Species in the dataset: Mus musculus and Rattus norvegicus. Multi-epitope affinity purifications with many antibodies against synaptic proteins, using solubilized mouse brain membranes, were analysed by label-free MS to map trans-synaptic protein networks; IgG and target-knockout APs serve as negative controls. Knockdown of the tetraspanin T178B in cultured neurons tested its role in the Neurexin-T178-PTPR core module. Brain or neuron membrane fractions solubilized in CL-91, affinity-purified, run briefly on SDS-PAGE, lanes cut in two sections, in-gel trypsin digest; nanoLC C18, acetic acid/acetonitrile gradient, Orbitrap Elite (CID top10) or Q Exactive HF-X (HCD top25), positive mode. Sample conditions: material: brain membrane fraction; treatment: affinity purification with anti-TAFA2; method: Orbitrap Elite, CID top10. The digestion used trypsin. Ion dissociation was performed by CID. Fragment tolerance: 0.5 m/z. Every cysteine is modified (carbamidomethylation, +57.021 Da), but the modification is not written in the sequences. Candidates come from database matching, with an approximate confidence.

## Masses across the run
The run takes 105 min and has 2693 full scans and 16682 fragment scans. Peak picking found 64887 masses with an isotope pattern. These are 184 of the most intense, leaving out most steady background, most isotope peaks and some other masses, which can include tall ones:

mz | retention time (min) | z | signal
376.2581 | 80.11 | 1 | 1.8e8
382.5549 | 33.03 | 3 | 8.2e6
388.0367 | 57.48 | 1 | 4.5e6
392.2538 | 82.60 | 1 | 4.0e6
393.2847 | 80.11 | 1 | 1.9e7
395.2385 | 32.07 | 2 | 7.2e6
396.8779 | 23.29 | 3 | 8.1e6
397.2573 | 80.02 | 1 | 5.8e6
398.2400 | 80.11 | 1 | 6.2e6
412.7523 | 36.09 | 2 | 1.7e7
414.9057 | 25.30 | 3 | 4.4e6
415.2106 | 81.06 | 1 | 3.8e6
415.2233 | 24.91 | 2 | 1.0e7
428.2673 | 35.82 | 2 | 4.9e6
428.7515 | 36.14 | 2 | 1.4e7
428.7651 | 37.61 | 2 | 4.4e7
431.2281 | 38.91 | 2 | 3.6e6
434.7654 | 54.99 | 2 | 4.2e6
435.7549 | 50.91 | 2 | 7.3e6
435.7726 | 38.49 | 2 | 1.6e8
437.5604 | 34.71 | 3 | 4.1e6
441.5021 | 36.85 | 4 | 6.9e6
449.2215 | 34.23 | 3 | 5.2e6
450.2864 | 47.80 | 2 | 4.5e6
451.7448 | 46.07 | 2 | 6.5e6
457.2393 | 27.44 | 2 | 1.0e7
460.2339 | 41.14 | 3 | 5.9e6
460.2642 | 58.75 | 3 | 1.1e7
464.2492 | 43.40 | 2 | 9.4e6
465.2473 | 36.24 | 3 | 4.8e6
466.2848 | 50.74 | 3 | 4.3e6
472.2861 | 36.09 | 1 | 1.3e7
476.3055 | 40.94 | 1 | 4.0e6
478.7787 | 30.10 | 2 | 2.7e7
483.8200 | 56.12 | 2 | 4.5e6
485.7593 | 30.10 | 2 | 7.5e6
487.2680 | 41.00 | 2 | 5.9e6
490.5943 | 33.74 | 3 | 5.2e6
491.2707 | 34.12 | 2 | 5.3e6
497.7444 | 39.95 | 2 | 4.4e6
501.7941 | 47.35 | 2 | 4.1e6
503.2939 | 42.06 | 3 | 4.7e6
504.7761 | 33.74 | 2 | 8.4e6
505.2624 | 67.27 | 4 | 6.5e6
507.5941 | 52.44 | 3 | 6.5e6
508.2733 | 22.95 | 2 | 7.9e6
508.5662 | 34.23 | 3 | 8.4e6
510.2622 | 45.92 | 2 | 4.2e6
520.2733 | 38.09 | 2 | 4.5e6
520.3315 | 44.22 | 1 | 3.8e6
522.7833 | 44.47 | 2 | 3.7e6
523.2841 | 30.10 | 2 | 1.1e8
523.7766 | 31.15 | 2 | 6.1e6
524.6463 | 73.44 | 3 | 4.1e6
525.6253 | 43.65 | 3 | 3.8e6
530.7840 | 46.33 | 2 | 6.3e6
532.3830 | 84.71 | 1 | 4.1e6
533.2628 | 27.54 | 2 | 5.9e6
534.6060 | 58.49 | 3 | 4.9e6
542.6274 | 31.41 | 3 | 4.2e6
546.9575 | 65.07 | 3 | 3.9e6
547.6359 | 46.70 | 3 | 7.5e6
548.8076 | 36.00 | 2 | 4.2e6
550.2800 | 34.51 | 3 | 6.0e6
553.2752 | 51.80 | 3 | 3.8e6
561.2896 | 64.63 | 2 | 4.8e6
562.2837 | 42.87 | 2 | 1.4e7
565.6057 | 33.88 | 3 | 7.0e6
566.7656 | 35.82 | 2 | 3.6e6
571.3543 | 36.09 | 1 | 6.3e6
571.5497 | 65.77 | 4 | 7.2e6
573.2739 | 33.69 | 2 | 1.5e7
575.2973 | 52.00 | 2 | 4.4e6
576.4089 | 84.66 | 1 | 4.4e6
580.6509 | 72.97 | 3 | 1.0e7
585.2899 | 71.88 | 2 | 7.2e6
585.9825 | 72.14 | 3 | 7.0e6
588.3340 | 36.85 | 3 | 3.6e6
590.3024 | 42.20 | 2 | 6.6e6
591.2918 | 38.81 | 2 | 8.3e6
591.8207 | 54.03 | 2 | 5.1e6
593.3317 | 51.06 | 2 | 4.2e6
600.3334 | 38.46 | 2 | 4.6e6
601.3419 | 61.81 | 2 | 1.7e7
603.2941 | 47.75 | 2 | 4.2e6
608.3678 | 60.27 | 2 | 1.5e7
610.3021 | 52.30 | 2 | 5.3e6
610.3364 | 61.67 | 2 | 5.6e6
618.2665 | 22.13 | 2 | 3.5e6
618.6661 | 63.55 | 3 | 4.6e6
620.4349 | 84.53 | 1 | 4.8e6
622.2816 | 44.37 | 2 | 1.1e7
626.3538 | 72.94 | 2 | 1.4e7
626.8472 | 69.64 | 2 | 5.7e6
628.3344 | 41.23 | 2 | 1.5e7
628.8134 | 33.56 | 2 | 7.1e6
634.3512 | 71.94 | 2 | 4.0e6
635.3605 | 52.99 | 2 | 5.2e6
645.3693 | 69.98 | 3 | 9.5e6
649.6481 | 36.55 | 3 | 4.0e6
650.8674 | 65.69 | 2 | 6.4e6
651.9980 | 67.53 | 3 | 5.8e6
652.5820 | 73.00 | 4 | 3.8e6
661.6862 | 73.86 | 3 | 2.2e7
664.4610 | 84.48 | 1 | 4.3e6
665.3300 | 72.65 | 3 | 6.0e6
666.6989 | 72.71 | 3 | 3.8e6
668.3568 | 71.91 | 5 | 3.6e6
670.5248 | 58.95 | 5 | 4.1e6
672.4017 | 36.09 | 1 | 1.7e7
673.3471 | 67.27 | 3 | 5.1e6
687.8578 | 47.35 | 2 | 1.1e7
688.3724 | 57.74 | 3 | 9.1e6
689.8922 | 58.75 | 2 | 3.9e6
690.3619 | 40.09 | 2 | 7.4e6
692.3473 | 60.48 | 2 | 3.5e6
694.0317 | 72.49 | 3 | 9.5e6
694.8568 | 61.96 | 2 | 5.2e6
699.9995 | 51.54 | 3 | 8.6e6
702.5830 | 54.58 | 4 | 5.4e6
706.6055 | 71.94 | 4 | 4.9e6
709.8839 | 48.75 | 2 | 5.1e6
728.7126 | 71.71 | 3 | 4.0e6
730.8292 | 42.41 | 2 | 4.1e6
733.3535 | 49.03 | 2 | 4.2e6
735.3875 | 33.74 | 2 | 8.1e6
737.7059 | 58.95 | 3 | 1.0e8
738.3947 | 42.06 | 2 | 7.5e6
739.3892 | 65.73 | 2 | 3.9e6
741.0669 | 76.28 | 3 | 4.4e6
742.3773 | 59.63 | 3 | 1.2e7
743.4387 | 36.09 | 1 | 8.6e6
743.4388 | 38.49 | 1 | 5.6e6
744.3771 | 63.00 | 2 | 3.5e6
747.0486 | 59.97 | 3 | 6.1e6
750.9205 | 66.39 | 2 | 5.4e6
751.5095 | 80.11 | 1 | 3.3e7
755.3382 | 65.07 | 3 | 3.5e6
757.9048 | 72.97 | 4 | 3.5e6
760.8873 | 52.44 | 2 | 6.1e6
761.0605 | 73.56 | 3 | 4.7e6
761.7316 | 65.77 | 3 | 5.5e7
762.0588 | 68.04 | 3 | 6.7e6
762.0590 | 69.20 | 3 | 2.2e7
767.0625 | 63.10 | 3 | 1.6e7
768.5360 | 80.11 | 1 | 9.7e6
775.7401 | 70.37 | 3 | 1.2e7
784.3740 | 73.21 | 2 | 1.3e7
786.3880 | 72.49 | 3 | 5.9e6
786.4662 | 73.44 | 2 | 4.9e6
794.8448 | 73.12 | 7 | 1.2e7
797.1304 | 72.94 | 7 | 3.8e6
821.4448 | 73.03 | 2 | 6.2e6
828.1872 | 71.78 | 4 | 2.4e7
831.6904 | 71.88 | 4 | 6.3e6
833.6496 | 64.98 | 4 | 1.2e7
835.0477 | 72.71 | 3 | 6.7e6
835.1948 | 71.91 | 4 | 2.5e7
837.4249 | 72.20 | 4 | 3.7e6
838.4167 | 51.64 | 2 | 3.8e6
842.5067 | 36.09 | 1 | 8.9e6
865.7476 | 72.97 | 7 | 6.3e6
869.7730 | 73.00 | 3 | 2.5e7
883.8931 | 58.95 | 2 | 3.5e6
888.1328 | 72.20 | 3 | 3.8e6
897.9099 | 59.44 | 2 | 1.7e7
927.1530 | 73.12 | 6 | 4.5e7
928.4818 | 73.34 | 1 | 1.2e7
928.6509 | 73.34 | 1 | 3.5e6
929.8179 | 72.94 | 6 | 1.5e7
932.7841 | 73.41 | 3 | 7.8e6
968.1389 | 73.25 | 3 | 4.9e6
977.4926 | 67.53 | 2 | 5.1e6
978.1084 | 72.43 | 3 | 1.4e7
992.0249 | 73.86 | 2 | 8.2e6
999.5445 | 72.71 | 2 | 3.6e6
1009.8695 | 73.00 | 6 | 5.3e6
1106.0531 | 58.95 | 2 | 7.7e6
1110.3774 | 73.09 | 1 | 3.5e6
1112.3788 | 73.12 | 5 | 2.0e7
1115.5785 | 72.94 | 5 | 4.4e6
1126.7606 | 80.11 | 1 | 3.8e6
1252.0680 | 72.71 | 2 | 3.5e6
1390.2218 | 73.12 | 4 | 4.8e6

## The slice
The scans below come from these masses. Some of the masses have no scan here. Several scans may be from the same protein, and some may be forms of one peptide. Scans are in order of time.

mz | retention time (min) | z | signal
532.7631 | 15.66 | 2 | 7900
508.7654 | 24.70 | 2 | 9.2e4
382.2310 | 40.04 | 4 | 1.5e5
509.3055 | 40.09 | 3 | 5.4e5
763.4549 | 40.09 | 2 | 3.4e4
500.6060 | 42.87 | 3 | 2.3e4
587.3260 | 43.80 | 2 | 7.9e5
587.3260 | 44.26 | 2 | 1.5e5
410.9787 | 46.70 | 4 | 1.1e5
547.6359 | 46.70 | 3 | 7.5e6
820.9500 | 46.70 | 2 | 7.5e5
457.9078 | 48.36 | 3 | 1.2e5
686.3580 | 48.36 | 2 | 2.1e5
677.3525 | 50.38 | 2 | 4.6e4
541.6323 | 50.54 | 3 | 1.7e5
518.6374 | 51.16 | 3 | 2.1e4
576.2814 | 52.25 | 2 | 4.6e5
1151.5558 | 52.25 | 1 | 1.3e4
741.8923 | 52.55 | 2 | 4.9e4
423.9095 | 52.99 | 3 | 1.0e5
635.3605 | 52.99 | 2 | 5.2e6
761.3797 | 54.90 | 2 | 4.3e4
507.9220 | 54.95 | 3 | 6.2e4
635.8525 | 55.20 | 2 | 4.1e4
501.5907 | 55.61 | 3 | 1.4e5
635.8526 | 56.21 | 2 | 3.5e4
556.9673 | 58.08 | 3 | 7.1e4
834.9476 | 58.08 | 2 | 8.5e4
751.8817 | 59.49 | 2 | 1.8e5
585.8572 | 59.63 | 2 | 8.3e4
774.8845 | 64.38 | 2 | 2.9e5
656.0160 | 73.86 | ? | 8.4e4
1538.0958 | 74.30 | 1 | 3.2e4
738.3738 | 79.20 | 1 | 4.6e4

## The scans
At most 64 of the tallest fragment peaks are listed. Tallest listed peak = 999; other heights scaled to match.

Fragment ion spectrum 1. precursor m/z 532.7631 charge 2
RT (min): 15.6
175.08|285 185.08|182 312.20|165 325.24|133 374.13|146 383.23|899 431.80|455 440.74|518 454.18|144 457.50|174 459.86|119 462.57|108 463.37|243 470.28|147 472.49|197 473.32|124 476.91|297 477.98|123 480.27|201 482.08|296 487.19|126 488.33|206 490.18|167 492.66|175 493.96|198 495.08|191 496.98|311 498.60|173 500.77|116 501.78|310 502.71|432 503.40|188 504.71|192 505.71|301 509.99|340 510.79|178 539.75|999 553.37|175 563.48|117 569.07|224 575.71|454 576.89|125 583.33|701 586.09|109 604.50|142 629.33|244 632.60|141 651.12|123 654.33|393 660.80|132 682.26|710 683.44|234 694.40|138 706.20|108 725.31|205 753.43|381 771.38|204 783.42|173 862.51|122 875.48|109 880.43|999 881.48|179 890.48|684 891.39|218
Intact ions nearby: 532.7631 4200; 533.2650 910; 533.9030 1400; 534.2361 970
Ion assignments:
* 175.08 = y(1) +R
* 312.20 = y(2) +H
* 383.23 = y(3) +A
* 583.33 = y(5) +AE
* 783.42 = y(7) +AE
* 880.43 = y(8) +P
* 440.74 = y(8)++
* 185.08 = b(1) +[+27.9949]-R
* 482.08 = b(4) +PAE
* 553.37 = b(5) +A
* 682.26 = b(6) +E
* 753.43 = b(7) +A
* 890.48 = b(8) +H
* 325.24 = a(3)
* 683.44 = b(6) isotope
* 881.48 = y(8) isotope
* 891.39 = b(8) isotope
Ranking:
  [+27.9949]-RPAEAEAHR [fairly confident, 85%]
From: Flotillin-2 (Flot2, Q60634)

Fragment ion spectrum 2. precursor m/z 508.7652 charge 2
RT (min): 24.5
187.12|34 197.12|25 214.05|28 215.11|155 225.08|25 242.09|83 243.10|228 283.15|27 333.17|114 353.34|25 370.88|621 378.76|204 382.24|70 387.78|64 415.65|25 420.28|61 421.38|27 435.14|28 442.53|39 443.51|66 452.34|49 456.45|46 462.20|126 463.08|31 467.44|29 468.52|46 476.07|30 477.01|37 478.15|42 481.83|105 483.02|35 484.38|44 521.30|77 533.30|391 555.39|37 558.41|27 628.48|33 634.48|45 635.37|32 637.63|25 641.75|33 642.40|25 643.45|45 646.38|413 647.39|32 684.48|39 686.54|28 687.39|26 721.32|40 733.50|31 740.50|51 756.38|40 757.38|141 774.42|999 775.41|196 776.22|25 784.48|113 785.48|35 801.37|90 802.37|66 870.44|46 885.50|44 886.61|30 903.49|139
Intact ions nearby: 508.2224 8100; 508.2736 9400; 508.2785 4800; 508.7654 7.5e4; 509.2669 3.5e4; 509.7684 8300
Ion assignments:
* 333.17 = y(3) +GEK
* 462.20 = y(4) +E
* 533.30 = y(5) +A
* 646.38 = y(6) +I
* 774.42 = y(7) +Q
* 903.49 = y(8) +Q[+0.9840]
* 243.10 = b(2) +IQ[+0.9840]
* 484.38 = b(4) +QI
* 555.39 = b(5) +A
* 684.48 = b(6) +E
* 870.44 = b(8) +GE
* 756.38 = y(7)-H2O
* 757.38 = y(7)-NH3
* 378.76 = y(7)-H2O++
* 885.50 = y(8)-H2O
* 225.08 = b(2)-H2O
* 215.11 = a(2)
* 463.08 = y(4) isotope
* 647.39 = y(6) isotope
* 775.41 = y(7) isotope
* 886.61 = y(8)-H2O isotope
Ranking:
  IQ[+0.9840]QIAEGEK [confident, 98%]
From: Flotillin-2 (Flot2, Q60634)

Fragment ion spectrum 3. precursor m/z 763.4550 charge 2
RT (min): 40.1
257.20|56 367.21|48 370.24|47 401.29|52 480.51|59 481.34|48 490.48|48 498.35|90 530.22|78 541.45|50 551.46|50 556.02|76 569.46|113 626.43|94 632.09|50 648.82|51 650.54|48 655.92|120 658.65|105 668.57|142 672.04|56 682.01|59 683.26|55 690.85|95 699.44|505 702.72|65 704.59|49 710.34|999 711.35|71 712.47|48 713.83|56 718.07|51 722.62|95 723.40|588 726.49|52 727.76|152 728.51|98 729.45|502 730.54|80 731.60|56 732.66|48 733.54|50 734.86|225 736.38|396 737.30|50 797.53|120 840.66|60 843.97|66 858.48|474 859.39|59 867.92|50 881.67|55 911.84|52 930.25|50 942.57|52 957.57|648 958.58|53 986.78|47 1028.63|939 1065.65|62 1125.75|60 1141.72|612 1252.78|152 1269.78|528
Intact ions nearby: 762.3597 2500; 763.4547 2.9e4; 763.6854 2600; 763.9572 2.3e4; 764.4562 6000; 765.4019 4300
Ion assignments:
* 401.29 = y(3) +ILR
* 729.45 = y(6) +AQE
* 858.48 = y(7) +E
* 957.57 = y(8) +V
* 1028.63 = y(9) +A
* 1141.72 = y(10) +I
* 1269.78 = y(11) +Q
* 699.44 = y(12)++ +K
* 257.20 = b(2) +KK
* 498.35 = b(4) +QI
* 569.46 = b(5) +A
* 668.57 = b(6) +V
* 797.53 = b(7) +E
* 1125.75 = b(10) +AQE
* 1252.78 = y(11)-NH3
* 626.43 = y(11)-H2O++
* 367.21 = b(3)-H2O
* 480.51 = b(4)-H2O
* 551.46 = b(5)-H2O
* 650.54 = b(6)-H2O
* 541.45 = a(5)
* 730.54 = y(6) isotope
* 859.39 = y(7) isotope
* 958.58 = y(8) isotope
Ranking:
  KKQIAVEAQEILR [confident, 99%]
From: Flotillin-2 (Flot2, Q60634)

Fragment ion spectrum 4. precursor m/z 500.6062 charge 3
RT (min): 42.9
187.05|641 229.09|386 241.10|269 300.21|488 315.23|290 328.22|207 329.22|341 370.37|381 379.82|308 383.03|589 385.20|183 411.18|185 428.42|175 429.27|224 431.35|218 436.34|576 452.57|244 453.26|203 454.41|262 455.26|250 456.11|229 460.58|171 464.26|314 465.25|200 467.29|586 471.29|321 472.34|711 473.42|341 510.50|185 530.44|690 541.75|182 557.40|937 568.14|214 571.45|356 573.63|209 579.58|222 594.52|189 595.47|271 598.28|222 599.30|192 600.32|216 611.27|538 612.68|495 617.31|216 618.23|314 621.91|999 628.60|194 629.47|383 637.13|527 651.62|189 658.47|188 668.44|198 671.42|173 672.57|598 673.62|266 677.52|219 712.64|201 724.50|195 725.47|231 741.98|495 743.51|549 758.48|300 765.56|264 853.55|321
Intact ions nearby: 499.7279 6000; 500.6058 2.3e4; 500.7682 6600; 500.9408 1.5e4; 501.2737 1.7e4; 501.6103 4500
Ion assignments:
* 431.35 = y(3) +QRK
* 530.44 = y(4) +V
* 629.47 = y(5) +V
* 758.48 = y(6) +E
* 379.82 = y(6)++
* 557.40 = y(9)++ +IEI
* 621.91 = y(10)++ +E
* 241.10 = b(2)-NH3
* 315.23 = y(5)++ or b(5)++
* 436.34 = y(7)++ or b(7)++
* 677.52 = b(11)++ or y(11)-H2O++
Ranking:
  QEEIEIEVVQRK [confident, 99%]
From: Flotillin-2 (Flot2, Q60634)

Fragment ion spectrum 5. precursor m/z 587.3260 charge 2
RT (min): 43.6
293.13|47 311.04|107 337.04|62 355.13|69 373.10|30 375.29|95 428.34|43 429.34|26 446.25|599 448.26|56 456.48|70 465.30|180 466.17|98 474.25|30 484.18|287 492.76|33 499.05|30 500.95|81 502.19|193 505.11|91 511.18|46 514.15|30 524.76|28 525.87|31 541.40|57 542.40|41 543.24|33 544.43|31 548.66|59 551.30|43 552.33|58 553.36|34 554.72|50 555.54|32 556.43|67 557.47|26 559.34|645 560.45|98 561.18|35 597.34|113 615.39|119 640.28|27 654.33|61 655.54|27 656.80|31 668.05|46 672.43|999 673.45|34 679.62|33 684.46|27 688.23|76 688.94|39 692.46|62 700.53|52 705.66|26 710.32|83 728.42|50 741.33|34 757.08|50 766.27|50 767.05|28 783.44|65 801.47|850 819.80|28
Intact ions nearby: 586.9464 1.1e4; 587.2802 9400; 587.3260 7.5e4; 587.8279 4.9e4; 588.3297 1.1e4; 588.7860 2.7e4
Ion assignments:
* 375.29 = y(3) +TVR
* 446.25 = y(4) +A
* 559.34 = y(5) +I
* 672.43 = y(6) +L
* 801.47 = y(7) +E
* 465.30 = y(8)++ +K
* 373.10 = b(3) +[+27.9949]-TDK
* 502.19 = b(4) +E
* 615.39 = b(5) +L
* 728.42 = b(6) +I
* 541.40 = y(5)-H2O
* 783.44 = y(7)-H2O
* 355.13 = b(3)-H2O
* 484.18 = b(4)-H2O
* 597.34 = b(5)-H2O
* 710.32 = b(6)-H2O
* 474.25 = a(4)
* 560.45 = y(5) isotope
* 673.45 = y(6) isotope
Ranking:
  [+27.9949]-TDKELIATVR [leaning, 80%]
  TDK[+27.9949]ELIATVR [doubtful, 5%]
The site of the modification is ambiguous.
From: Flotillin-2 (Flot2, Q60634)

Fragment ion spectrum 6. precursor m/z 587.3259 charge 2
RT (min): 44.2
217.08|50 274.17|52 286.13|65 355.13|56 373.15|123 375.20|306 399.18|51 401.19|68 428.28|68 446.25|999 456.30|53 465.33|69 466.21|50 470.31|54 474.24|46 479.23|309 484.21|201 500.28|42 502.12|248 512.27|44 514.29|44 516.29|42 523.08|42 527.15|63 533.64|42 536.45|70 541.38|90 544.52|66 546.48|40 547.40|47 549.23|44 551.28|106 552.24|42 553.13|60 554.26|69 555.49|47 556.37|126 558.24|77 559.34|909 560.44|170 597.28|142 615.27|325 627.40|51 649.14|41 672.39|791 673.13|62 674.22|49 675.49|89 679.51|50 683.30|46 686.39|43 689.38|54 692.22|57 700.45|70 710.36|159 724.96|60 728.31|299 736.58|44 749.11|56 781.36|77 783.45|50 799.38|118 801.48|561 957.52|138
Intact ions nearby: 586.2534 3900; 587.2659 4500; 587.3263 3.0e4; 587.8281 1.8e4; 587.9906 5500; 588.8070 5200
Ion assignments:
* 274.17 = y(2) +VR
* 375.20 = y(3) +T
* 446.25 = y(4) +A
* 559.34 = y(5) +I
* 672.39 = y(6) +L
* 801.48 = y(7) +E
* 401.19 = y(7)++
* 957.52 = y(8) +K[+27.9949]
* 479.23 = y(8)++
* 217.08 = b(2) +TD
* 373.15 = b(3) +K[+27.9949]
* 502.12 = b(4) +E
* 615.27 = b(5) +L
* 728.31 = b(6) +I
* 799.38 = b(7) +A
* 428.28 = y(4)-H2O
* 541.38 = y(5)-H2O
* 783.45 = y(7)-H2O
* 355.13 = b(3)-H2O
* 484.21 = b(4)-H2O
* 597.28 = b(5)-H2O
* 710.36 = b(6)-H2O
* 781.36 = b(7)-H2O
* 474.24 = a(4)
* 560.44 = y(5) isotope
Ranking:
  TDK[+27.9949]ELIATVR [fairly confident, 90%]
From: Flotillin-2 (Flot2, Q60634)

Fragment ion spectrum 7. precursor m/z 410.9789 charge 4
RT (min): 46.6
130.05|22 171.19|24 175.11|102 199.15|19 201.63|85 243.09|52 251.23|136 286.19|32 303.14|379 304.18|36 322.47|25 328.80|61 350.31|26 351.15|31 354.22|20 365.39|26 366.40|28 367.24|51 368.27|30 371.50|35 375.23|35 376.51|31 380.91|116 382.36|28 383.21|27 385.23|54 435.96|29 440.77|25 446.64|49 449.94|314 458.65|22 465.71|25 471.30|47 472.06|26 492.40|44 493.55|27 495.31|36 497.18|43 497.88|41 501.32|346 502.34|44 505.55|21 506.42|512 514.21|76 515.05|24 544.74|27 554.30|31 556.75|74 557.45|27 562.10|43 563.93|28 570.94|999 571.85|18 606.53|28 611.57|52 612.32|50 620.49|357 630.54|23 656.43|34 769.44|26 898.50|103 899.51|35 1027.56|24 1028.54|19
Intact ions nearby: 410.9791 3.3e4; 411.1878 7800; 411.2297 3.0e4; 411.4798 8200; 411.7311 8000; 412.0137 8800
Ion assignments:
* 175.11 = y(1) +R
* 303.14 = y(2) +Q
* 201.63 = y(3)++ +V
* 501.32 = y(4) +V
* 251.23 = y(4)++
* 656.43 = b(5)
* 769.44 = b(6) +I
* 898.50 = b(7) +E
* 449.94 = b(7)++
* 506.42 = b(8)++ +I
* 570.94 = b(9)++ +E
* 620.49 = b(10)++ +V
* 286.19 = y(2)-NH3
* 502.34 = y(4) isotope
* 899.51 = b(7) isotope
Ranking:
  IRQEEIEIEVVQR [confident, 99%]
From: Flotillin-2 (Flot2, Q60634)

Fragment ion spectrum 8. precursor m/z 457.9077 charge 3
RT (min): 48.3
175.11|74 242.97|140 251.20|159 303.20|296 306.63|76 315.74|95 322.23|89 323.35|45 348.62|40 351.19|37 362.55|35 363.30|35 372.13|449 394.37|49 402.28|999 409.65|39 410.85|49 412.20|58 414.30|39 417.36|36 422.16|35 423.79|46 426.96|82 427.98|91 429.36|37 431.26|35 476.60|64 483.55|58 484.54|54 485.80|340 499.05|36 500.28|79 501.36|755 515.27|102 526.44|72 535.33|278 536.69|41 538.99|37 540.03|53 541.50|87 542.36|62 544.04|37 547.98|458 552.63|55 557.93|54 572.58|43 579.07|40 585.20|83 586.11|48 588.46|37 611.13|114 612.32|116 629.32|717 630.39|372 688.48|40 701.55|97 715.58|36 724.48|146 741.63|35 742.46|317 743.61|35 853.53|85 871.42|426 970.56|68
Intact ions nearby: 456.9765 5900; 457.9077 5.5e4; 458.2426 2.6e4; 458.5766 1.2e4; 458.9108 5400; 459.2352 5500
Relative to scan 4, this peptide measures about 128.10 Da lighter. Moved by the same mass, divided by the ion's charge: scan 4's y(3) to 303.20 (y(2) here), y(4) to 402.28 (y(3) here), y(5) to 501.36 (y(4) here), y(6)++ to 315.74 (y(5)++ here), y(10)++ to 557.93 (y(9)++ here).
Ion assignments:
* 175.11 = y(1) +R
* 303.20 = y(2) +Q
* 402.28 = y(3) +V
* 501.36 = y(4) +V
* 251.20 = y(4)++
* 315.74 = y(5)++ +E
* 557.93 = y(9)++
* 500.28 = b(4)
* 629.32 = b(5) +E
* 742.46 = b(6) +I
* 871.42 = b(7) +E
* 970.56 = b(8) +V
* 485.80 = b(8)++
* 535.33 = b(9)++ +V
* 372.13 = y(6)++ or b(6)++
* 612.32 = b(5)-NH3 or y(5)-H2O
Ranking:
  QEEIEIEVVQR [confident, 99%]
From: Flotillin-2 (Flot2, Q60634)

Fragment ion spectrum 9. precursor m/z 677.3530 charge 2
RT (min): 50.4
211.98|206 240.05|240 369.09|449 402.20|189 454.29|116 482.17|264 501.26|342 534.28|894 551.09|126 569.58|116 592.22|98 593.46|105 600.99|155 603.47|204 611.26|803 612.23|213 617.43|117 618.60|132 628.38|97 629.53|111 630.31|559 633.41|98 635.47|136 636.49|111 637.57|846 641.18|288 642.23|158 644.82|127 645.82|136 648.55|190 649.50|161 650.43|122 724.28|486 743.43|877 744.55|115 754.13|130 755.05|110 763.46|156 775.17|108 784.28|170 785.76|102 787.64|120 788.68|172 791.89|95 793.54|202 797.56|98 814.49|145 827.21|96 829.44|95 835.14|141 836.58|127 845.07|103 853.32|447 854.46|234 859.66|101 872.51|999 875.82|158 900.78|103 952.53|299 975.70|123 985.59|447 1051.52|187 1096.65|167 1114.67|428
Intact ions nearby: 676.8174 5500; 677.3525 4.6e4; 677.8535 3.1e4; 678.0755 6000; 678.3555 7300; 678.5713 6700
Relative to scan 8, the neutral mass is about 18.01 Da lighter. Recurring here: that scan's y(3) and y(4). Shifted by that mass: that scan's b(4) to 482.17, b(5) to 611.26, b(6) to 724.28, b(7) to 853.32, b(8) to 952.53.
Ion assignments:
* 402.20 = y(3) +VQR
* 501.26 = y(4) +V
* 630.31 = y(5) +E
* 743.43 = y(6) +I
* 872.51 = y(7) +E
* 985.59 = y(8) +I
* 1114.67 = y(9) +E
* 240.05 = b(2) +QE[-18.0106]
* 369.09 = b(3) +E
* 482.17 = b(4) +I
* 611.26 = b(5) +E
* 724.28 = b(6) +I
* 853.32 = b(7) +E
* 952.53 = b(8) +V
* 1051.52 = b(9) +V
* 211.98 = a(2)
* 454.29 = a(4)
* 612.23 = b(5) isotope
* 744.55 = y(6) isotope
Ranking:
  QE[-18.0106]EIEIEVVQR [tentative, 55%]
  QEE[-18.0106]IEIEVVQR [doubtful, 35%]
The site of the modification is ambiguous.
From: Flotillin-2 (Flot2, Q60634)

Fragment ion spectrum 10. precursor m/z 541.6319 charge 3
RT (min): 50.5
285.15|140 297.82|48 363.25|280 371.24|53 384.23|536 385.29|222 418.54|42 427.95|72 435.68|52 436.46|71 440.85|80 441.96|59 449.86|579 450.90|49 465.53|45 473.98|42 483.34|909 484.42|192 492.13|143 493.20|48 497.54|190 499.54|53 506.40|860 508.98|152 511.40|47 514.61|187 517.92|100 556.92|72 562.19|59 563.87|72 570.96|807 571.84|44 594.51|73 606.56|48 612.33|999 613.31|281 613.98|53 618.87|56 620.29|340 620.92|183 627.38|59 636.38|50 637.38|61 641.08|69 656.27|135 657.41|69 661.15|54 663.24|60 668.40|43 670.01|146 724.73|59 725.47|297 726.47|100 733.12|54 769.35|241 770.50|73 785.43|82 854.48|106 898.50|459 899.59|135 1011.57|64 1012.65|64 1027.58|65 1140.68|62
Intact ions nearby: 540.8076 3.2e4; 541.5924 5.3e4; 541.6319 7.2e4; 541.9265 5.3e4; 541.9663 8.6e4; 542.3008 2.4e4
Ion assignments: no assignments
Ranking: no confident match

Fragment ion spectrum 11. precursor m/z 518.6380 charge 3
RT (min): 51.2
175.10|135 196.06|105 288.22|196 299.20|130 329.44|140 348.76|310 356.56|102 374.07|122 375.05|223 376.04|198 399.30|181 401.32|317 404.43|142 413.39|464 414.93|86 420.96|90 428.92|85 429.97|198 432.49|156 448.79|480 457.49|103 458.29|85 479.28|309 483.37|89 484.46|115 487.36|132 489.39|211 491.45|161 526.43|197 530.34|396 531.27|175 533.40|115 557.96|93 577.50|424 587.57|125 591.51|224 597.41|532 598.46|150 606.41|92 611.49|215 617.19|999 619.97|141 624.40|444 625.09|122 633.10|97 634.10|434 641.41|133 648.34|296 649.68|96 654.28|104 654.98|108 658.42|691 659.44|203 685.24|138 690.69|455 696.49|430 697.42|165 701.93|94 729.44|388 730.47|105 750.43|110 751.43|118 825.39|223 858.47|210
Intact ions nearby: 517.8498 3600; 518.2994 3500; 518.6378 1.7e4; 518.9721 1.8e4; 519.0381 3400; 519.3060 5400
Ion assignments:
* 175.10 = y(1) +R
* 288.22 = y(2) +L
* 401.32 = y(3) +I
* 530.34 = y(4) +E
* 658.42 = y(5) +Q
* 729.44 = y(6) +A
* 858.47 = y(7) +E
* 429.97 = y(7)++
* 479.28 = y(8)++ +V
* 526.43 = b(4)
* 597.41 = b(5) +A
* 299.20 = b(5)++
* 696.49 = b(6) +V
* 348.76 = b(6)++
* 413.39 = b(7)++ +E
* 448.79 = b(8)++ +A
* 577.50 = b(10)++ +QE
* 634.10 = b(11)++ +I
* 690.69 = b(12)++ +L
* 641.41 = y(5)-NH3
* 404.43 = b(7)-H2O++
* 531.27 = y(4) isotope
* 598.46 = b(5) isotope
* 659.44 = y(5) isotope
* 697.42 = b(6) isotope
* 730.47 = y(6) isotope
Ranking:
  K[+27.9949]KQIAVEAQEILR [tentative, 40%]
  [+27.9949]-KKQIAVEAQEILR [doubtful, 30%]
  KK[+27.9949]QIAVEAQEILR [doubtful, 20%]
The site of the modification is ambiguous.
From: Flotillin-2 (Flot2, Q60634)

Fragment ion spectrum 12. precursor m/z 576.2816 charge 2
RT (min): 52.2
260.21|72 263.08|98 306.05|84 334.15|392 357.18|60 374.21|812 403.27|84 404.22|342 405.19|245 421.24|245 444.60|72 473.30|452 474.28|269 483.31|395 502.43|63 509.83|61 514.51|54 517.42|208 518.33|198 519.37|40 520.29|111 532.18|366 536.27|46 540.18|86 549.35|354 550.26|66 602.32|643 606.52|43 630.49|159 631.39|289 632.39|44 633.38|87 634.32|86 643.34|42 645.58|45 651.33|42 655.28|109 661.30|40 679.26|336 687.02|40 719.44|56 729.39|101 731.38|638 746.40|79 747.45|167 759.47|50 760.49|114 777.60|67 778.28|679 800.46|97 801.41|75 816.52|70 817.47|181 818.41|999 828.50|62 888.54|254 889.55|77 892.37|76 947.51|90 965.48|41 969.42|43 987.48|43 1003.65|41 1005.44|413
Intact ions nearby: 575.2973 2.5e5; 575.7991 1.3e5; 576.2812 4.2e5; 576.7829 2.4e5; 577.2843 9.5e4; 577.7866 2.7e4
Ion assignments:
* 260.21 = y(2) +IK
* 374.21 = y(3) +N
* 473.30 = y(4) +V
* 602.32 = y(5) +E
* 731.38 = y(6) +E
* 818.41 = y(7) +S
* 965.48 = y(8) +F
* 483.31 = y(8)++
* 334.15 = b(3) +[+27.9949]-SAF
* 421.24 = b(4) +S
* 679.26 = b(6) +EE
* 778.28 = b(7) +V
* 892.37 = b(8) +N
* 1005.44 = b(9) +I
* 800.46 = y(7)-H2O
* 947.51 = y(8)-H2O
* 403.27 = b(4)-H2O
* 532.18 = b(5)-H2O
* 661.30 = b(6)-H2O
* 987.48 = b(9)-H2O
* 306.05 = a(3)
* 651.33 = a(6)
Ranking:
  [+27.9949]-SAFSEEVNIK [fairly confident, 90%]
From: Flotillin-2 (Flot2, Q60634)

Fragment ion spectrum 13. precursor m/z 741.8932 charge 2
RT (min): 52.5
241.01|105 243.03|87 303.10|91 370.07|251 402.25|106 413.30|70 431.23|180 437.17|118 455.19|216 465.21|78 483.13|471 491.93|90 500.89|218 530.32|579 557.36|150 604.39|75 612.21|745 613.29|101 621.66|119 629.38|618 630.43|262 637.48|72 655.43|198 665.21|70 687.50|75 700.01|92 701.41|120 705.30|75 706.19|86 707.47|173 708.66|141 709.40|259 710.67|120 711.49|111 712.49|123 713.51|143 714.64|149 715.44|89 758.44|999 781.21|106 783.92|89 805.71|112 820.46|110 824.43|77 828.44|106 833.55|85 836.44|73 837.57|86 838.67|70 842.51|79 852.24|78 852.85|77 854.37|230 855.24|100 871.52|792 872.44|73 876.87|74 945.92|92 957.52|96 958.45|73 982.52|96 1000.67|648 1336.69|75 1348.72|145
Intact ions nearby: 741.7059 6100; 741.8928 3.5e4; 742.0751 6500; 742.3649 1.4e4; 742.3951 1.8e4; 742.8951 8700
Against scan 4, the neutral mass is about 17.02 Da lighter. Recurring here: scan 4's y(3), y(4), y(5), y(6) and y(9)++.
Ion assignments:
* 303.10 = y(2) +RK
* 431.23 = y(3) +Q
* 530.32 = y(4) +V
* 629.38 = y(5) +V
* 758.44 = y(6) +E
* 871.52 = y(7) +I
* 1000.67 = y(8) +E
* 500.89 = y(8)++
* 557.36 = y(9)++ +I
* 241.01 = b(2) +[-17.0265]-QE
* 370.07 = b(3) +E
* 483.13 = b(4) +I
* 612.21 = b(5) +E
* 854.37 = b(7) +IE
* 1336.69 = b(11)
* 413.30 = y(3)-H2O
* 982.52 = y(8)-H2O
* 491.93 = y(8)-H2O++
* 465.21 = b(4)-H2O
* 836.44 = b(7)-H2O
* 455.19 = a(4)
* 613.29 = b(5) isotope
* 630.43 = y(5) isotope
* 855.24 = b(7) isotope
* 872.44 = y(7) isotope
Ranking:
  [-17.0265]-QEEIEIEVVQRK [confident, 99%]
From: Flotillin-2 (Flot2, Q60634)

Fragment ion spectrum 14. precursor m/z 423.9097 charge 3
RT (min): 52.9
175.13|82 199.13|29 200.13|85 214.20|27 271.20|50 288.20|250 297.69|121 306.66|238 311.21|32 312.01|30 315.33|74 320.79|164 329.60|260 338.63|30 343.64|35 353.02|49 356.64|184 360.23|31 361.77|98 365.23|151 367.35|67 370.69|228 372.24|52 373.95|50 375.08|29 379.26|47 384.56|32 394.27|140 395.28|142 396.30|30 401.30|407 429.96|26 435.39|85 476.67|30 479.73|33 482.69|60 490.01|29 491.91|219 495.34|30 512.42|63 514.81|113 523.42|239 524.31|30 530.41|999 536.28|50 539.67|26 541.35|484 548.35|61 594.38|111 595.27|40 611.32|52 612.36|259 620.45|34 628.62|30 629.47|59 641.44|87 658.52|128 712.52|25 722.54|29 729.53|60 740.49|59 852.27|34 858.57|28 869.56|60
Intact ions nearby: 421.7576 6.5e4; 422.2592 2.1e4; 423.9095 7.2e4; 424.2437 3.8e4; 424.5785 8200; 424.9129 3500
Relative to scan 3, this peptide measures about 256.19 Da lighter. The peaks in common include that scan's y(3), y(6) and y(7). Shifted by that mass: scan 3's b(7) to 541.35 (b(5) here), b(10) to 869.56 (b(8) here).
Ion assignments:
* 175.13 = y(1) +R
* 288.20 = y(2) +L
* 401.30 = y(3) +I
* 530.41 = y(4) +E
* 658.52 = y(5) +Q
* 329.60 = y(5)++
* 729.53 = y(6) +A
* 365.23 = y(6)++
* 858.57 = y(7) +E
* 514.81 = y(9)++ +AV
* 541.35 = b(5)
* 612.36 = b(6) +A
* 306.66 = b(6)++
* 740.49 = b(7) +Q
* 370.69 = b(7)++
* 869.56 = b(8) +E
* 435.39 = b(8)++
* 491.91 = b(9)++ +I
* 548.35 = b(10)++ +L
* 320.79 = y(5)-H2O++
* 394.27 = b(4)-H2O
* 395.28 = b(4)-NH3
* 594.38 = b(6)-H2O
* 297.69 = b(6)-H2O++
* 361.77 = b(7)-H2O++
* 214.20 = a(2)
* 396.30 = b(4)-NH3 isotope
* 595.27 = b(6)-H2O isotope
Ranking:
  QIAVEAQEILR [confident, 99%]
From: Flotillin-2 (Flot2, Q60634)

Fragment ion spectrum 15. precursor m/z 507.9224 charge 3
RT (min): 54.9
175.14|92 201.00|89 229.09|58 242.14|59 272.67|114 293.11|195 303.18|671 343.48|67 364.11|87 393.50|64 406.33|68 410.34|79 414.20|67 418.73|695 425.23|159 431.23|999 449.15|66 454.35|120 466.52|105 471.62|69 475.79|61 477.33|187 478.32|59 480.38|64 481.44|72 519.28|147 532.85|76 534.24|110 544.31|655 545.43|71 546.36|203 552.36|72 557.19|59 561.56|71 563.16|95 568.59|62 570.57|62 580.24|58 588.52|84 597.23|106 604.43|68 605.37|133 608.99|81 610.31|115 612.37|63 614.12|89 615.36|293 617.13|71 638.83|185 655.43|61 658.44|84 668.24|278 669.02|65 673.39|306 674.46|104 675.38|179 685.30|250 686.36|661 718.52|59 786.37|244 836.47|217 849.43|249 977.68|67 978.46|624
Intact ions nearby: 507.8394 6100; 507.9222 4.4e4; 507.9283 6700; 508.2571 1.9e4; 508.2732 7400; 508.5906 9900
Ion assignments:
* 175.14 = y(1) +R
* 303.18 = y(3) +GA
* 431.23 = y(4) +Q
* 544.31 = y(5) +L
* 272.67 = y(5)++
* 673.39 = y(6) +E
* 836.47 = y(7) +Y
* 418.73 = y(7)++
* 454.35 = y(8)++ +A
* 675.38 = y(12)++
* 615.36 = b(6)
* 686.36 = b(7) +A
* 849.43 = b(8) +Y
* 425.23 = b(8)++
* 978.46 = b(9) +E
* 546.36 = b(10)++ +L
* 610.31 = b(11)++ +Q
* 638.83 = b(12)++ +G
* 414.20 = y(4)-NH3
* 655.43 = y(6)-H2O
* 597.23 = b(6)-H2O
* 545.43 = y(5) isotope
Ranking:
  TAEAQ[+0.9840]LAYELQGAR [fairly confident, 95%]
From: Flotillin-2 (Flot2, Q60634)

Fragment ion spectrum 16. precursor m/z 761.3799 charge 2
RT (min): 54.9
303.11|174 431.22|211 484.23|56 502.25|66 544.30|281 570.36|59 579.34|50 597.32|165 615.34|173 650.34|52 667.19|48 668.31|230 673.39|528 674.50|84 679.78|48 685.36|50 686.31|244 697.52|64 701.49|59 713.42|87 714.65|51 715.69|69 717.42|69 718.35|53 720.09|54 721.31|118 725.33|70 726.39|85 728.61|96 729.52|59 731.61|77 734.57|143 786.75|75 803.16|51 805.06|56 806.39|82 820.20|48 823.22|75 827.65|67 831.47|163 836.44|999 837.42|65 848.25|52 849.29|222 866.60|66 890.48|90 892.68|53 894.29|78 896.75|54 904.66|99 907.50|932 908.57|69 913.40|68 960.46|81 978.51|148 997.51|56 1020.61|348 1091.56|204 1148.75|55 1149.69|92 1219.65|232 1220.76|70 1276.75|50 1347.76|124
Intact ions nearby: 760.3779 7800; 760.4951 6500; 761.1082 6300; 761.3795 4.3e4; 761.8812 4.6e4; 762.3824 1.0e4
Same neutral mass as scan 15, in a different charge state and at about the same time. Shared peaks include scan 15's b(7), b(8), b(9), y(3), y(4), y(5), y(6) and y(7).
Ion assignments:
* 303.11 = y(3) +GAR
* 431.22 = y(4) +Q
* 544.30 = y(5) +L
* 673.39 = y(6) +E
* 836.44 = y(7) +Y
* 907.50 = y(8) +A
* 1020.61 = y(9) +L
* 1149.69 = y(10) +Q[+0.9840]
* 502.25 = b(5)
* 615.34 = b(6) +L
* 686.31 = b(7) +A
* 849.29 = b(8) +Y
* 978.51 = b(9) +E
* 1091.56 = b(10) +L
* 1219.65 = b(11) +Q
* 1276.75 = b(12) +G
* 1347.76 = b(13) +A
* 890.48 = y(8)-NH3
* 484.23 = b(5)-H2O
* 597.32 = b(6)-H2O
* 668.31 = b(7)-H2O
* 831.47 = b(8)-H2O
* 960.46 = b(9)-H2O
* 674.50 = y(6) isotope
* 837.42 = y(7) isotope
* 908.57 = y(8) isotope
Ranking:
  TAEAQ[+0.9840]LAYELQGAR [fairly confident, 95%]
From: Flotillin-2 (Flot2, Q60634)

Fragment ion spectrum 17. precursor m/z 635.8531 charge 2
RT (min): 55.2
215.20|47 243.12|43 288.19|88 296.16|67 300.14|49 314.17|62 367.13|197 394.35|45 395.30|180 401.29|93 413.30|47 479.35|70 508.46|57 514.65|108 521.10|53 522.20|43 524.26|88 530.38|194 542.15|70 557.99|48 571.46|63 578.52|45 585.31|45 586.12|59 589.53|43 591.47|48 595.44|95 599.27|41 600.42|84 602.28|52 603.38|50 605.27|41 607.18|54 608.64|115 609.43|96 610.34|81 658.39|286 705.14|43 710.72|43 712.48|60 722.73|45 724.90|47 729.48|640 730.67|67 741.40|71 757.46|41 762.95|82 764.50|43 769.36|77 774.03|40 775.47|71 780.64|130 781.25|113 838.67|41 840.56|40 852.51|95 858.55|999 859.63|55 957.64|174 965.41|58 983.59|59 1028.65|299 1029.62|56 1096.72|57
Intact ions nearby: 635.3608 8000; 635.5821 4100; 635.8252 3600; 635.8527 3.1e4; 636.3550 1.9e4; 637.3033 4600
Against scan 14, the neutral mass is about 0.98 Da heavier. The peaks in common include scan 14's y(2), y(3), y(4), y(5), y(6) and y(7).
Ion assignments:
* 288.19 = y(2) +LR
* 401.29 = y(3) +I
* 530.38 = y(4) +E
* 658.39 = y(5) +Q
* 729.48 = y(6) +A
* 858.55 = y(7) +E
* 957.64 = y(8) +V
* 479.35 = y(8)++
* 1028.65 = y(9) +A
* 571.46 = y(10)++ +I
* 243.12 = b(2) +Q[+0.9840]I
* 314.17 = b(3) +A
* 413.30 = b(4) +V
* 741.40 = b(7) +EAQ
* 983.59 = b(9) +EI
* 1096.72 = b(10) +L
* 712.48 = y(6)-NH3
* 840.56 = y(7)-H2O
* 296.16 = b(3)-H2O
* 395.30 = b(4)-H2O
* 524.26 = b(5)-H2O
* 595.44 = b(6)-H2O
* 852.51 = b(8)-H2O
* 215.20 = a(2)
* 585.31 = a(6)
* 730.67 = y(6) isotope
* 859.63 = y(7) isotope
* 1029.62 = y(9) isotope
Ranking:
  Q[+0.9840]IAVEAQEILR [confident, 99%]
From: Flotillin-2 (Flot2, Q60634)

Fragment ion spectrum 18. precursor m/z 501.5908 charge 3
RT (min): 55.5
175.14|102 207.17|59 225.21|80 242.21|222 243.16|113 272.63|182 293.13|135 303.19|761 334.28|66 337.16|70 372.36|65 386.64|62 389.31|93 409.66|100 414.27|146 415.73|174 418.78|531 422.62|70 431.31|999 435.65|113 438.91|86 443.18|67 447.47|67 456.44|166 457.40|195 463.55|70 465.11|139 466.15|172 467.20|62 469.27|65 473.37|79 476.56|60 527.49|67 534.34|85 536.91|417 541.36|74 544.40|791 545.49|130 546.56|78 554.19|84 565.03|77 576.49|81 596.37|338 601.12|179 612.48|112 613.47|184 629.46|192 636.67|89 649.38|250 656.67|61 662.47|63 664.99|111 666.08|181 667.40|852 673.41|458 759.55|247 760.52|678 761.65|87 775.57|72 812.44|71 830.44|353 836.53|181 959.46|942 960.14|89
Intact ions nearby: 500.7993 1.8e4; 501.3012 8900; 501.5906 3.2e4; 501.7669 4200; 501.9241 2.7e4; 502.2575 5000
Compared with scan 16, this peptide measures about 18.99 Da lighter. Shared peaks include scan 16's y(3), y(4), y(5), y(6) and y(7). Moved by the same mass: that scan's b(6) to 596.37, b(7) to 667.40, b(8) to 830.44, b(9) to 959.46.
Ion assignments:
* 175.14 = y(1) +R
* 303.19 = y(3) +GA
* 431.31 = y(4) +Q
* 544.40 = y(5) +L
* 673.41 = y(6) +E
* 836.53 = y(7) +Y
* 418.78 = y(7)++
* 666.08 = y(12)++
* 596.37 = b(6)
* 667.40 = b(7) +A
* 334.28 = b(7)++
* 830.44 = b(8) +Y
* 415.73 = b(8)++
* 959.46 = b(9) +E
* 536.91 = b(10)++ +L
* 601.12 = b(11)++ +Q
* 629.46 = b(12)++ +G
* 664.99 = b(13)++ +A
* 414.27 = y(4)-NH3
* 466.15 = b(5)-NH3
* 649.38 = b(7)-H2O
* 812.44 = b(8)-H2O
* 467.20 = b(5)-NH3 isotope
* 545.49 = y(5) isotope
Ranking:
  TAE[-18.0106]AQLAYELQGAR [leaning, 65%]
  T[-18.0106]AEAQLAYELQGAR [doubtful, 25%]
The site of the modification is ambiguous.
From: Flotillin-2 (Flot2, Q60634)

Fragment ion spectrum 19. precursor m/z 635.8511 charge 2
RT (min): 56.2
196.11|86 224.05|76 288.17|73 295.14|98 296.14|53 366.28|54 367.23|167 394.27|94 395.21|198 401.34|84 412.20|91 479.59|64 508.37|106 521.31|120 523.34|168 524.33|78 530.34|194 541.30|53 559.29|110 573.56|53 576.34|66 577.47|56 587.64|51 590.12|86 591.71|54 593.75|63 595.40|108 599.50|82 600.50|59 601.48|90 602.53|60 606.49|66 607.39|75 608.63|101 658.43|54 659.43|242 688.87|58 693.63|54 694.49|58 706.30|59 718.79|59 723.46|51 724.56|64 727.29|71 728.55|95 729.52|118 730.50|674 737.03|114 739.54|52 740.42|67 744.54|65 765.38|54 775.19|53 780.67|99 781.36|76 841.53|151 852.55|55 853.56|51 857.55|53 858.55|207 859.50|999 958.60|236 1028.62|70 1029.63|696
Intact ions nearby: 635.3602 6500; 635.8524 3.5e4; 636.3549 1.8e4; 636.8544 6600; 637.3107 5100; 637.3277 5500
The same precursor as scan 17. A modification may sit on another residue here, which would move the fragments between the two sites. Recurring here: scan 17's y(2), y(3) and y(4).
Ion assignments:
* 288.17 = y(2) +LR
* 401.34 = y(3) +I
* 530.34 = y(4) +E
* 659.43 = y(5) +Q[+0.9840]
* 730.50 = y(6) +A
* 859.50 = y(7) +E
* 958.60 = y(8) +V
* 1029.63 = y(9) +A
* 412.20 = b(4)
* 541.30 = b(5) +E
* 841.53 = y(7)-H2O
* 295.14 = b(3)-H2O
* 394.27 = b(4)-H2O
* 395.21 = b(4)-NH3
* 523.34 = b(5)-H2O
* 595.40 = b(6)-NH3
* 723.46 = b(7)-H2O
* 852.55 = b(8)-H2O
Ranking:
  QIAVEAQ[+0.9840]EILR [confident, 99%]
From: Flotillin-2 (Flot2, Q60634)

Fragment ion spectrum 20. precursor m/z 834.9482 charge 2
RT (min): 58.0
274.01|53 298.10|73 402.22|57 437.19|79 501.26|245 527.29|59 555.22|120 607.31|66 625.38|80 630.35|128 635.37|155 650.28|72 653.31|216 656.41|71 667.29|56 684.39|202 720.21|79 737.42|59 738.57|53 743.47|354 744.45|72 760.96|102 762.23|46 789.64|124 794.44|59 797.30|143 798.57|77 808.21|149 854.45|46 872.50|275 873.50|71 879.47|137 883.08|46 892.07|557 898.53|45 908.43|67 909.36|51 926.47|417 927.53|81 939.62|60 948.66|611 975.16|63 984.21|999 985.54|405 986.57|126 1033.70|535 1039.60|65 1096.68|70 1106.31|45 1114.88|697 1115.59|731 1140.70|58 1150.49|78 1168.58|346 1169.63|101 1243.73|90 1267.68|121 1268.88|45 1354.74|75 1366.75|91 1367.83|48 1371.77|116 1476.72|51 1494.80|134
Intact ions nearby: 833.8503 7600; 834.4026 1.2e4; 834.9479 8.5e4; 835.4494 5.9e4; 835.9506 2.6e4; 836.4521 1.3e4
Against scan 7, this peptide measures about 28.00 Da heavier. The peaks in common include scan 7's y(4). Shifted by that mass: that scan's b(5) to 684.39, b(6) to 797.30, b(7) to 926.47.
Ion assignments:
* 402.22 = y(3) +VQR
* 501.26 = y(4) +V
* 630.35 = y(5) +E
* 743.47 = y(6) +I
* 872.50 = y(7) +E
* 985.54 = y(8) +I
* 1243.73 = y(10) +EE
* 1371.77 = y(11) +Q
* 298.10 = b(2) +[+27.9949]-IR
* 555.22 = b(4) +QE
* 684.39 = b(5) +E
* 797.30 = b(6) +I
* 926.47 = b(7) +E
* 1039.60 = b(8) +I
* 1168.58 = b(9) +E
* 1267.68 = b(10) +V
* 1366.75 = b(11) +V
* 1494.80 = b(12) +Q
* 854.45 = y(7)-H2O
* 1096.68 = y(9)-H2O
* 1354.74 = y(11)-NH3
* 667.29 = b(5)-NH3
* 908.43 = b(7)-H2O
* 1476.72 = b(12)-H2O
* 527.29 = a(4)
* 656.41 = a(5)
* 898.53 = a(7)
* 1140.70 = a(9)
* 744.45 = y(6) isotope
* 873.50 = y(7) isotope
* 927.53 = b(7) isotope
* 986.57 = y(8) isotope
* 1169.63 = b(9) isotope
* 1367.83 = b(11) isotope
Ranking:
  [+27.9949]-IRQEEIEIEVVQR [fairly confident, 85%]
From: Flotillin-2 (Flot2, Q60634)

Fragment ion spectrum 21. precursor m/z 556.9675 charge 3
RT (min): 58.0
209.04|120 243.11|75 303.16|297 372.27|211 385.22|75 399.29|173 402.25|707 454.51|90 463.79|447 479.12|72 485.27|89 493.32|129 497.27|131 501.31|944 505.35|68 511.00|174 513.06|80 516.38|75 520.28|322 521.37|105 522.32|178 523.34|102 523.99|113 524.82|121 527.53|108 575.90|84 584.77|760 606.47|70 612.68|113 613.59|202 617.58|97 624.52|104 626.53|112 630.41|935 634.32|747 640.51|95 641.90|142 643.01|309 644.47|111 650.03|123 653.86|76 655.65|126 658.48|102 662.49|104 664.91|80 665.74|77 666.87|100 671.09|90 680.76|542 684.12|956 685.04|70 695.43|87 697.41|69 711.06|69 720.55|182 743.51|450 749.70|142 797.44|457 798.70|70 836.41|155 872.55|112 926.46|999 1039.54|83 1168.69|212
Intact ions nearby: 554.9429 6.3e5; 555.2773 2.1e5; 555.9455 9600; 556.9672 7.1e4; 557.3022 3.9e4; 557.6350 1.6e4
Ion assignments:
* 303.16 = y(2) +QR
* 402.25 = y(3) +V
* 501.31 = y(4) +V
* 630.41 = y(5) +E
* 743.51 = y(6) +I
* 372.27 = y(6)++
* 872.55 = y(7) +E
* 493.32 = y(8)++ +I
* 797.44 = b(6)
* 399.29 = b(6)++
* 926.46 = b(7) +E
* 463.79 = b(7)++
* 1039.54 = b(8) +I
* 520.28 = b(8)++
* 1168.69 = b(9) +E
* 584.77 = b(9)++
* 634.32 = b(10)++ +V
* 684.12 = b(11)++ +V
* 385.22 = y(3)-NH3
* 575.90 = b(9)-H2O++
Ranking:
  [+27.9949]-IRQEEIEIEVVQR [doubtful, 35%]
From: Flotillin-2 (Flot2, Q60634), if the peptide is right

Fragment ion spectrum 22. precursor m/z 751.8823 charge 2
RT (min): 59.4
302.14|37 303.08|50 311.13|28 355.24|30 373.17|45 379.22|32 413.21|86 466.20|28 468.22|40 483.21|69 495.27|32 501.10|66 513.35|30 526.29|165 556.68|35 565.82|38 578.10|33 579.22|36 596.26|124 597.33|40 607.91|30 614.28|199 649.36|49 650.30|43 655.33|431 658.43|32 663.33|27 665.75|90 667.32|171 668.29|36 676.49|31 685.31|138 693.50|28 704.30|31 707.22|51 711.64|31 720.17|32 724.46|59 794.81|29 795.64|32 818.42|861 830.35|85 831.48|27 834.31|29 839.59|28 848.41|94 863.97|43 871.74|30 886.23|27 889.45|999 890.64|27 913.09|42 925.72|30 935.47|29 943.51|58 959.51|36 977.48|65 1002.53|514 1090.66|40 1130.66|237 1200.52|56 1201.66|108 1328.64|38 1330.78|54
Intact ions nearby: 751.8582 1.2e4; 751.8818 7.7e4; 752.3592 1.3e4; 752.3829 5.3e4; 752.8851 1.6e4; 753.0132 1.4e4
Ion assignments: no assignments
Ranking: no confident match

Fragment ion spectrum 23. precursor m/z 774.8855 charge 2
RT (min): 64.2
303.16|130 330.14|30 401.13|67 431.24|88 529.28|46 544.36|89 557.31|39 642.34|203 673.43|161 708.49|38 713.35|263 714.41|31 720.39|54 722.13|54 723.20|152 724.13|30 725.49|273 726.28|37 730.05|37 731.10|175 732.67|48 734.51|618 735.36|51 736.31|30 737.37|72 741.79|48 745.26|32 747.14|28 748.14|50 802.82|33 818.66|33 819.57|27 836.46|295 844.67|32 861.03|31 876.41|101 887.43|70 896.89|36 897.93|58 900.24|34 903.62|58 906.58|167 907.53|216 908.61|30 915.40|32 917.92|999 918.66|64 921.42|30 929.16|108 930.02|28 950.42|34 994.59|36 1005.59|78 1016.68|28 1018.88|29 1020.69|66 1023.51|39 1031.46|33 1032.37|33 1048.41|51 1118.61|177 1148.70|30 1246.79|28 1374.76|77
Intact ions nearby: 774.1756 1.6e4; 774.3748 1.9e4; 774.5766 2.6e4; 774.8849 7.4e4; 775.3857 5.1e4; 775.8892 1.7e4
Relative to scan 15, the neutral mass is about 27.01 Da heavier. The peaks in common include scan 15's y(3), y(4), y(5), y(6) and y(7). Shifted by that mass: scan 15's b(6) to 642.34, b(7) to 713.35, b(8) to 876.41, b(9) to 1005.59.
Ion assignments:
* 303.16 = y(3) +GAR
* 431.24 = y(4) +Q
* 544.36 = y(5) +L
* 673.43 = y(6) +E
* 836.46 = y(7) +Y
* 907.53 = y(8) +A
* 1020.69 = y(9) +L
* 1148.70 = y(10) +Q
* 330.14 = b(3) +[+27.9949]-TAE
* 401.13 = b(4) +A
* 529.28 = b(5) +Q
* 642.34 = b(6) +L
* 713.35 = b(7) +A
* 876.41 = b(8) +Y
* 1005.59 = b(9) +E
* 1118.61 = b(10) +L
* 1374.76 = b(13) +QGA
* 714.41 = b(7) isotope
* 908.61 = y(8) isotope
Ranking:
  [+27.9949]-TAEAQLAYELQGAR [fairly confident, 90%]
From: Flotillin-2 (Flot2, Q60634)

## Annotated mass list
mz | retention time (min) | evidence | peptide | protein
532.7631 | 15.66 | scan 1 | [+27.9949]-RPAEAEAHR | Flot2
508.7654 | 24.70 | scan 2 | IQ[+0.9840]QIAEGEK | Flot2
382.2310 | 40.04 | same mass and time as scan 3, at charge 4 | KKQIAVEAQEILR | Flot2
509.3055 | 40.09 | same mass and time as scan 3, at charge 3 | KKQIAVEAQEILR | Flot2
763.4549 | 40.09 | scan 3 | KKQIAVEAQEILR | Flot2
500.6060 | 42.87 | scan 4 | QEEIEIEVVQRK | Flot2
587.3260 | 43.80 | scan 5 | [+27.9949]-TDKELIATVR (site uncertain) | Flot2
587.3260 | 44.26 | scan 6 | TDK[+27.9949]ELIATVR | Flot2
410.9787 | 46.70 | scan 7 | IRQEEIEIEVVQR | Flot2
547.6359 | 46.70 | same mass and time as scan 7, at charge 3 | IRQEEIEIEVVQR | Flot2
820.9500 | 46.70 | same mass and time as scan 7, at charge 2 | IRQEEIEIEVVQR | Flot2
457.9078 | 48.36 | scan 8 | QEEIEIEVVQR | Flot2
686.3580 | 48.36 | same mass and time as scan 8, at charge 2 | QEEIEIEVVQR | Flot2
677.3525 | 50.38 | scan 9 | QE[-18.0106]EIEIEVVQR (site uncertain) | Flot2
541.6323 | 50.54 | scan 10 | unassigned | -
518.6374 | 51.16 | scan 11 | K[+27.9949]KQIAVEAQEILR (site uncertain) | Flot2
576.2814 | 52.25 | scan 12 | [+27.9949]-SAFSEEVNIK | Flot2
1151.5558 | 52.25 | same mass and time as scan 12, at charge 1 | [+27.9949]-SAFSEEVNIK | Flot2
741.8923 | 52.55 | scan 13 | [-17.0265]-QEEIEIEVVQRK | Flot2
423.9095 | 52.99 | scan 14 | QIAVEAQEILR | Flot2
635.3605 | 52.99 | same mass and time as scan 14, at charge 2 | QIAVEAQEILR | Flot2
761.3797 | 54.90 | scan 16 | TAEAQ[+0.9840]LAYELQGAR | Flot2
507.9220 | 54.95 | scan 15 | TAEAQ[+0.9840]LAYELQGAR | Flot2
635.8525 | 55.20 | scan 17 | Q[+0.9840]IAVEAQEILR | Flot2
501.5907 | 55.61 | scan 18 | TAE[-18.0106]AQLAYELQGAR (site uncertain) | Flot2
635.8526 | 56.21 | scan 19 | QIAVEAQ[+0.9840]EILR | Flot2
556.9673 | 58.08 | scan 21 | [+27.9949]-IRQEEIEIEVVQR (only a guess) | Flot2, if the peptide is right
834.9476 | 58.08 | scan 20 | [+27.9949]-IRQEEIEIEVVQR | Flot2
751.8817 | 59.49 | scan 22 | unassigned | -
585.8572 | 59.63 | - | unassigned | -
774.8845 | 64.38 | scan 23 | [+27.9949]-TAEAQLAYELQGAR | Flot2
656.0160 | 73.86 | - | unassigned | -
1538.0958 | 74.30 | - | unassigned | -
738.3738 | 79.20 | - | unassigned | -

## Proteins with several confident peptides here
- Scans 1, 2, 3, 4, 5, 6, 7, 8, 9, 11, 12, 13, 14, 15, 16, 17, 18, 19, 20 and 23: 10 peptides of Flotillin-2 (Flot2, Q60634). These scans cover residues 224-247 and 252-305 of its 428 residues. Scan 21 may belong here too.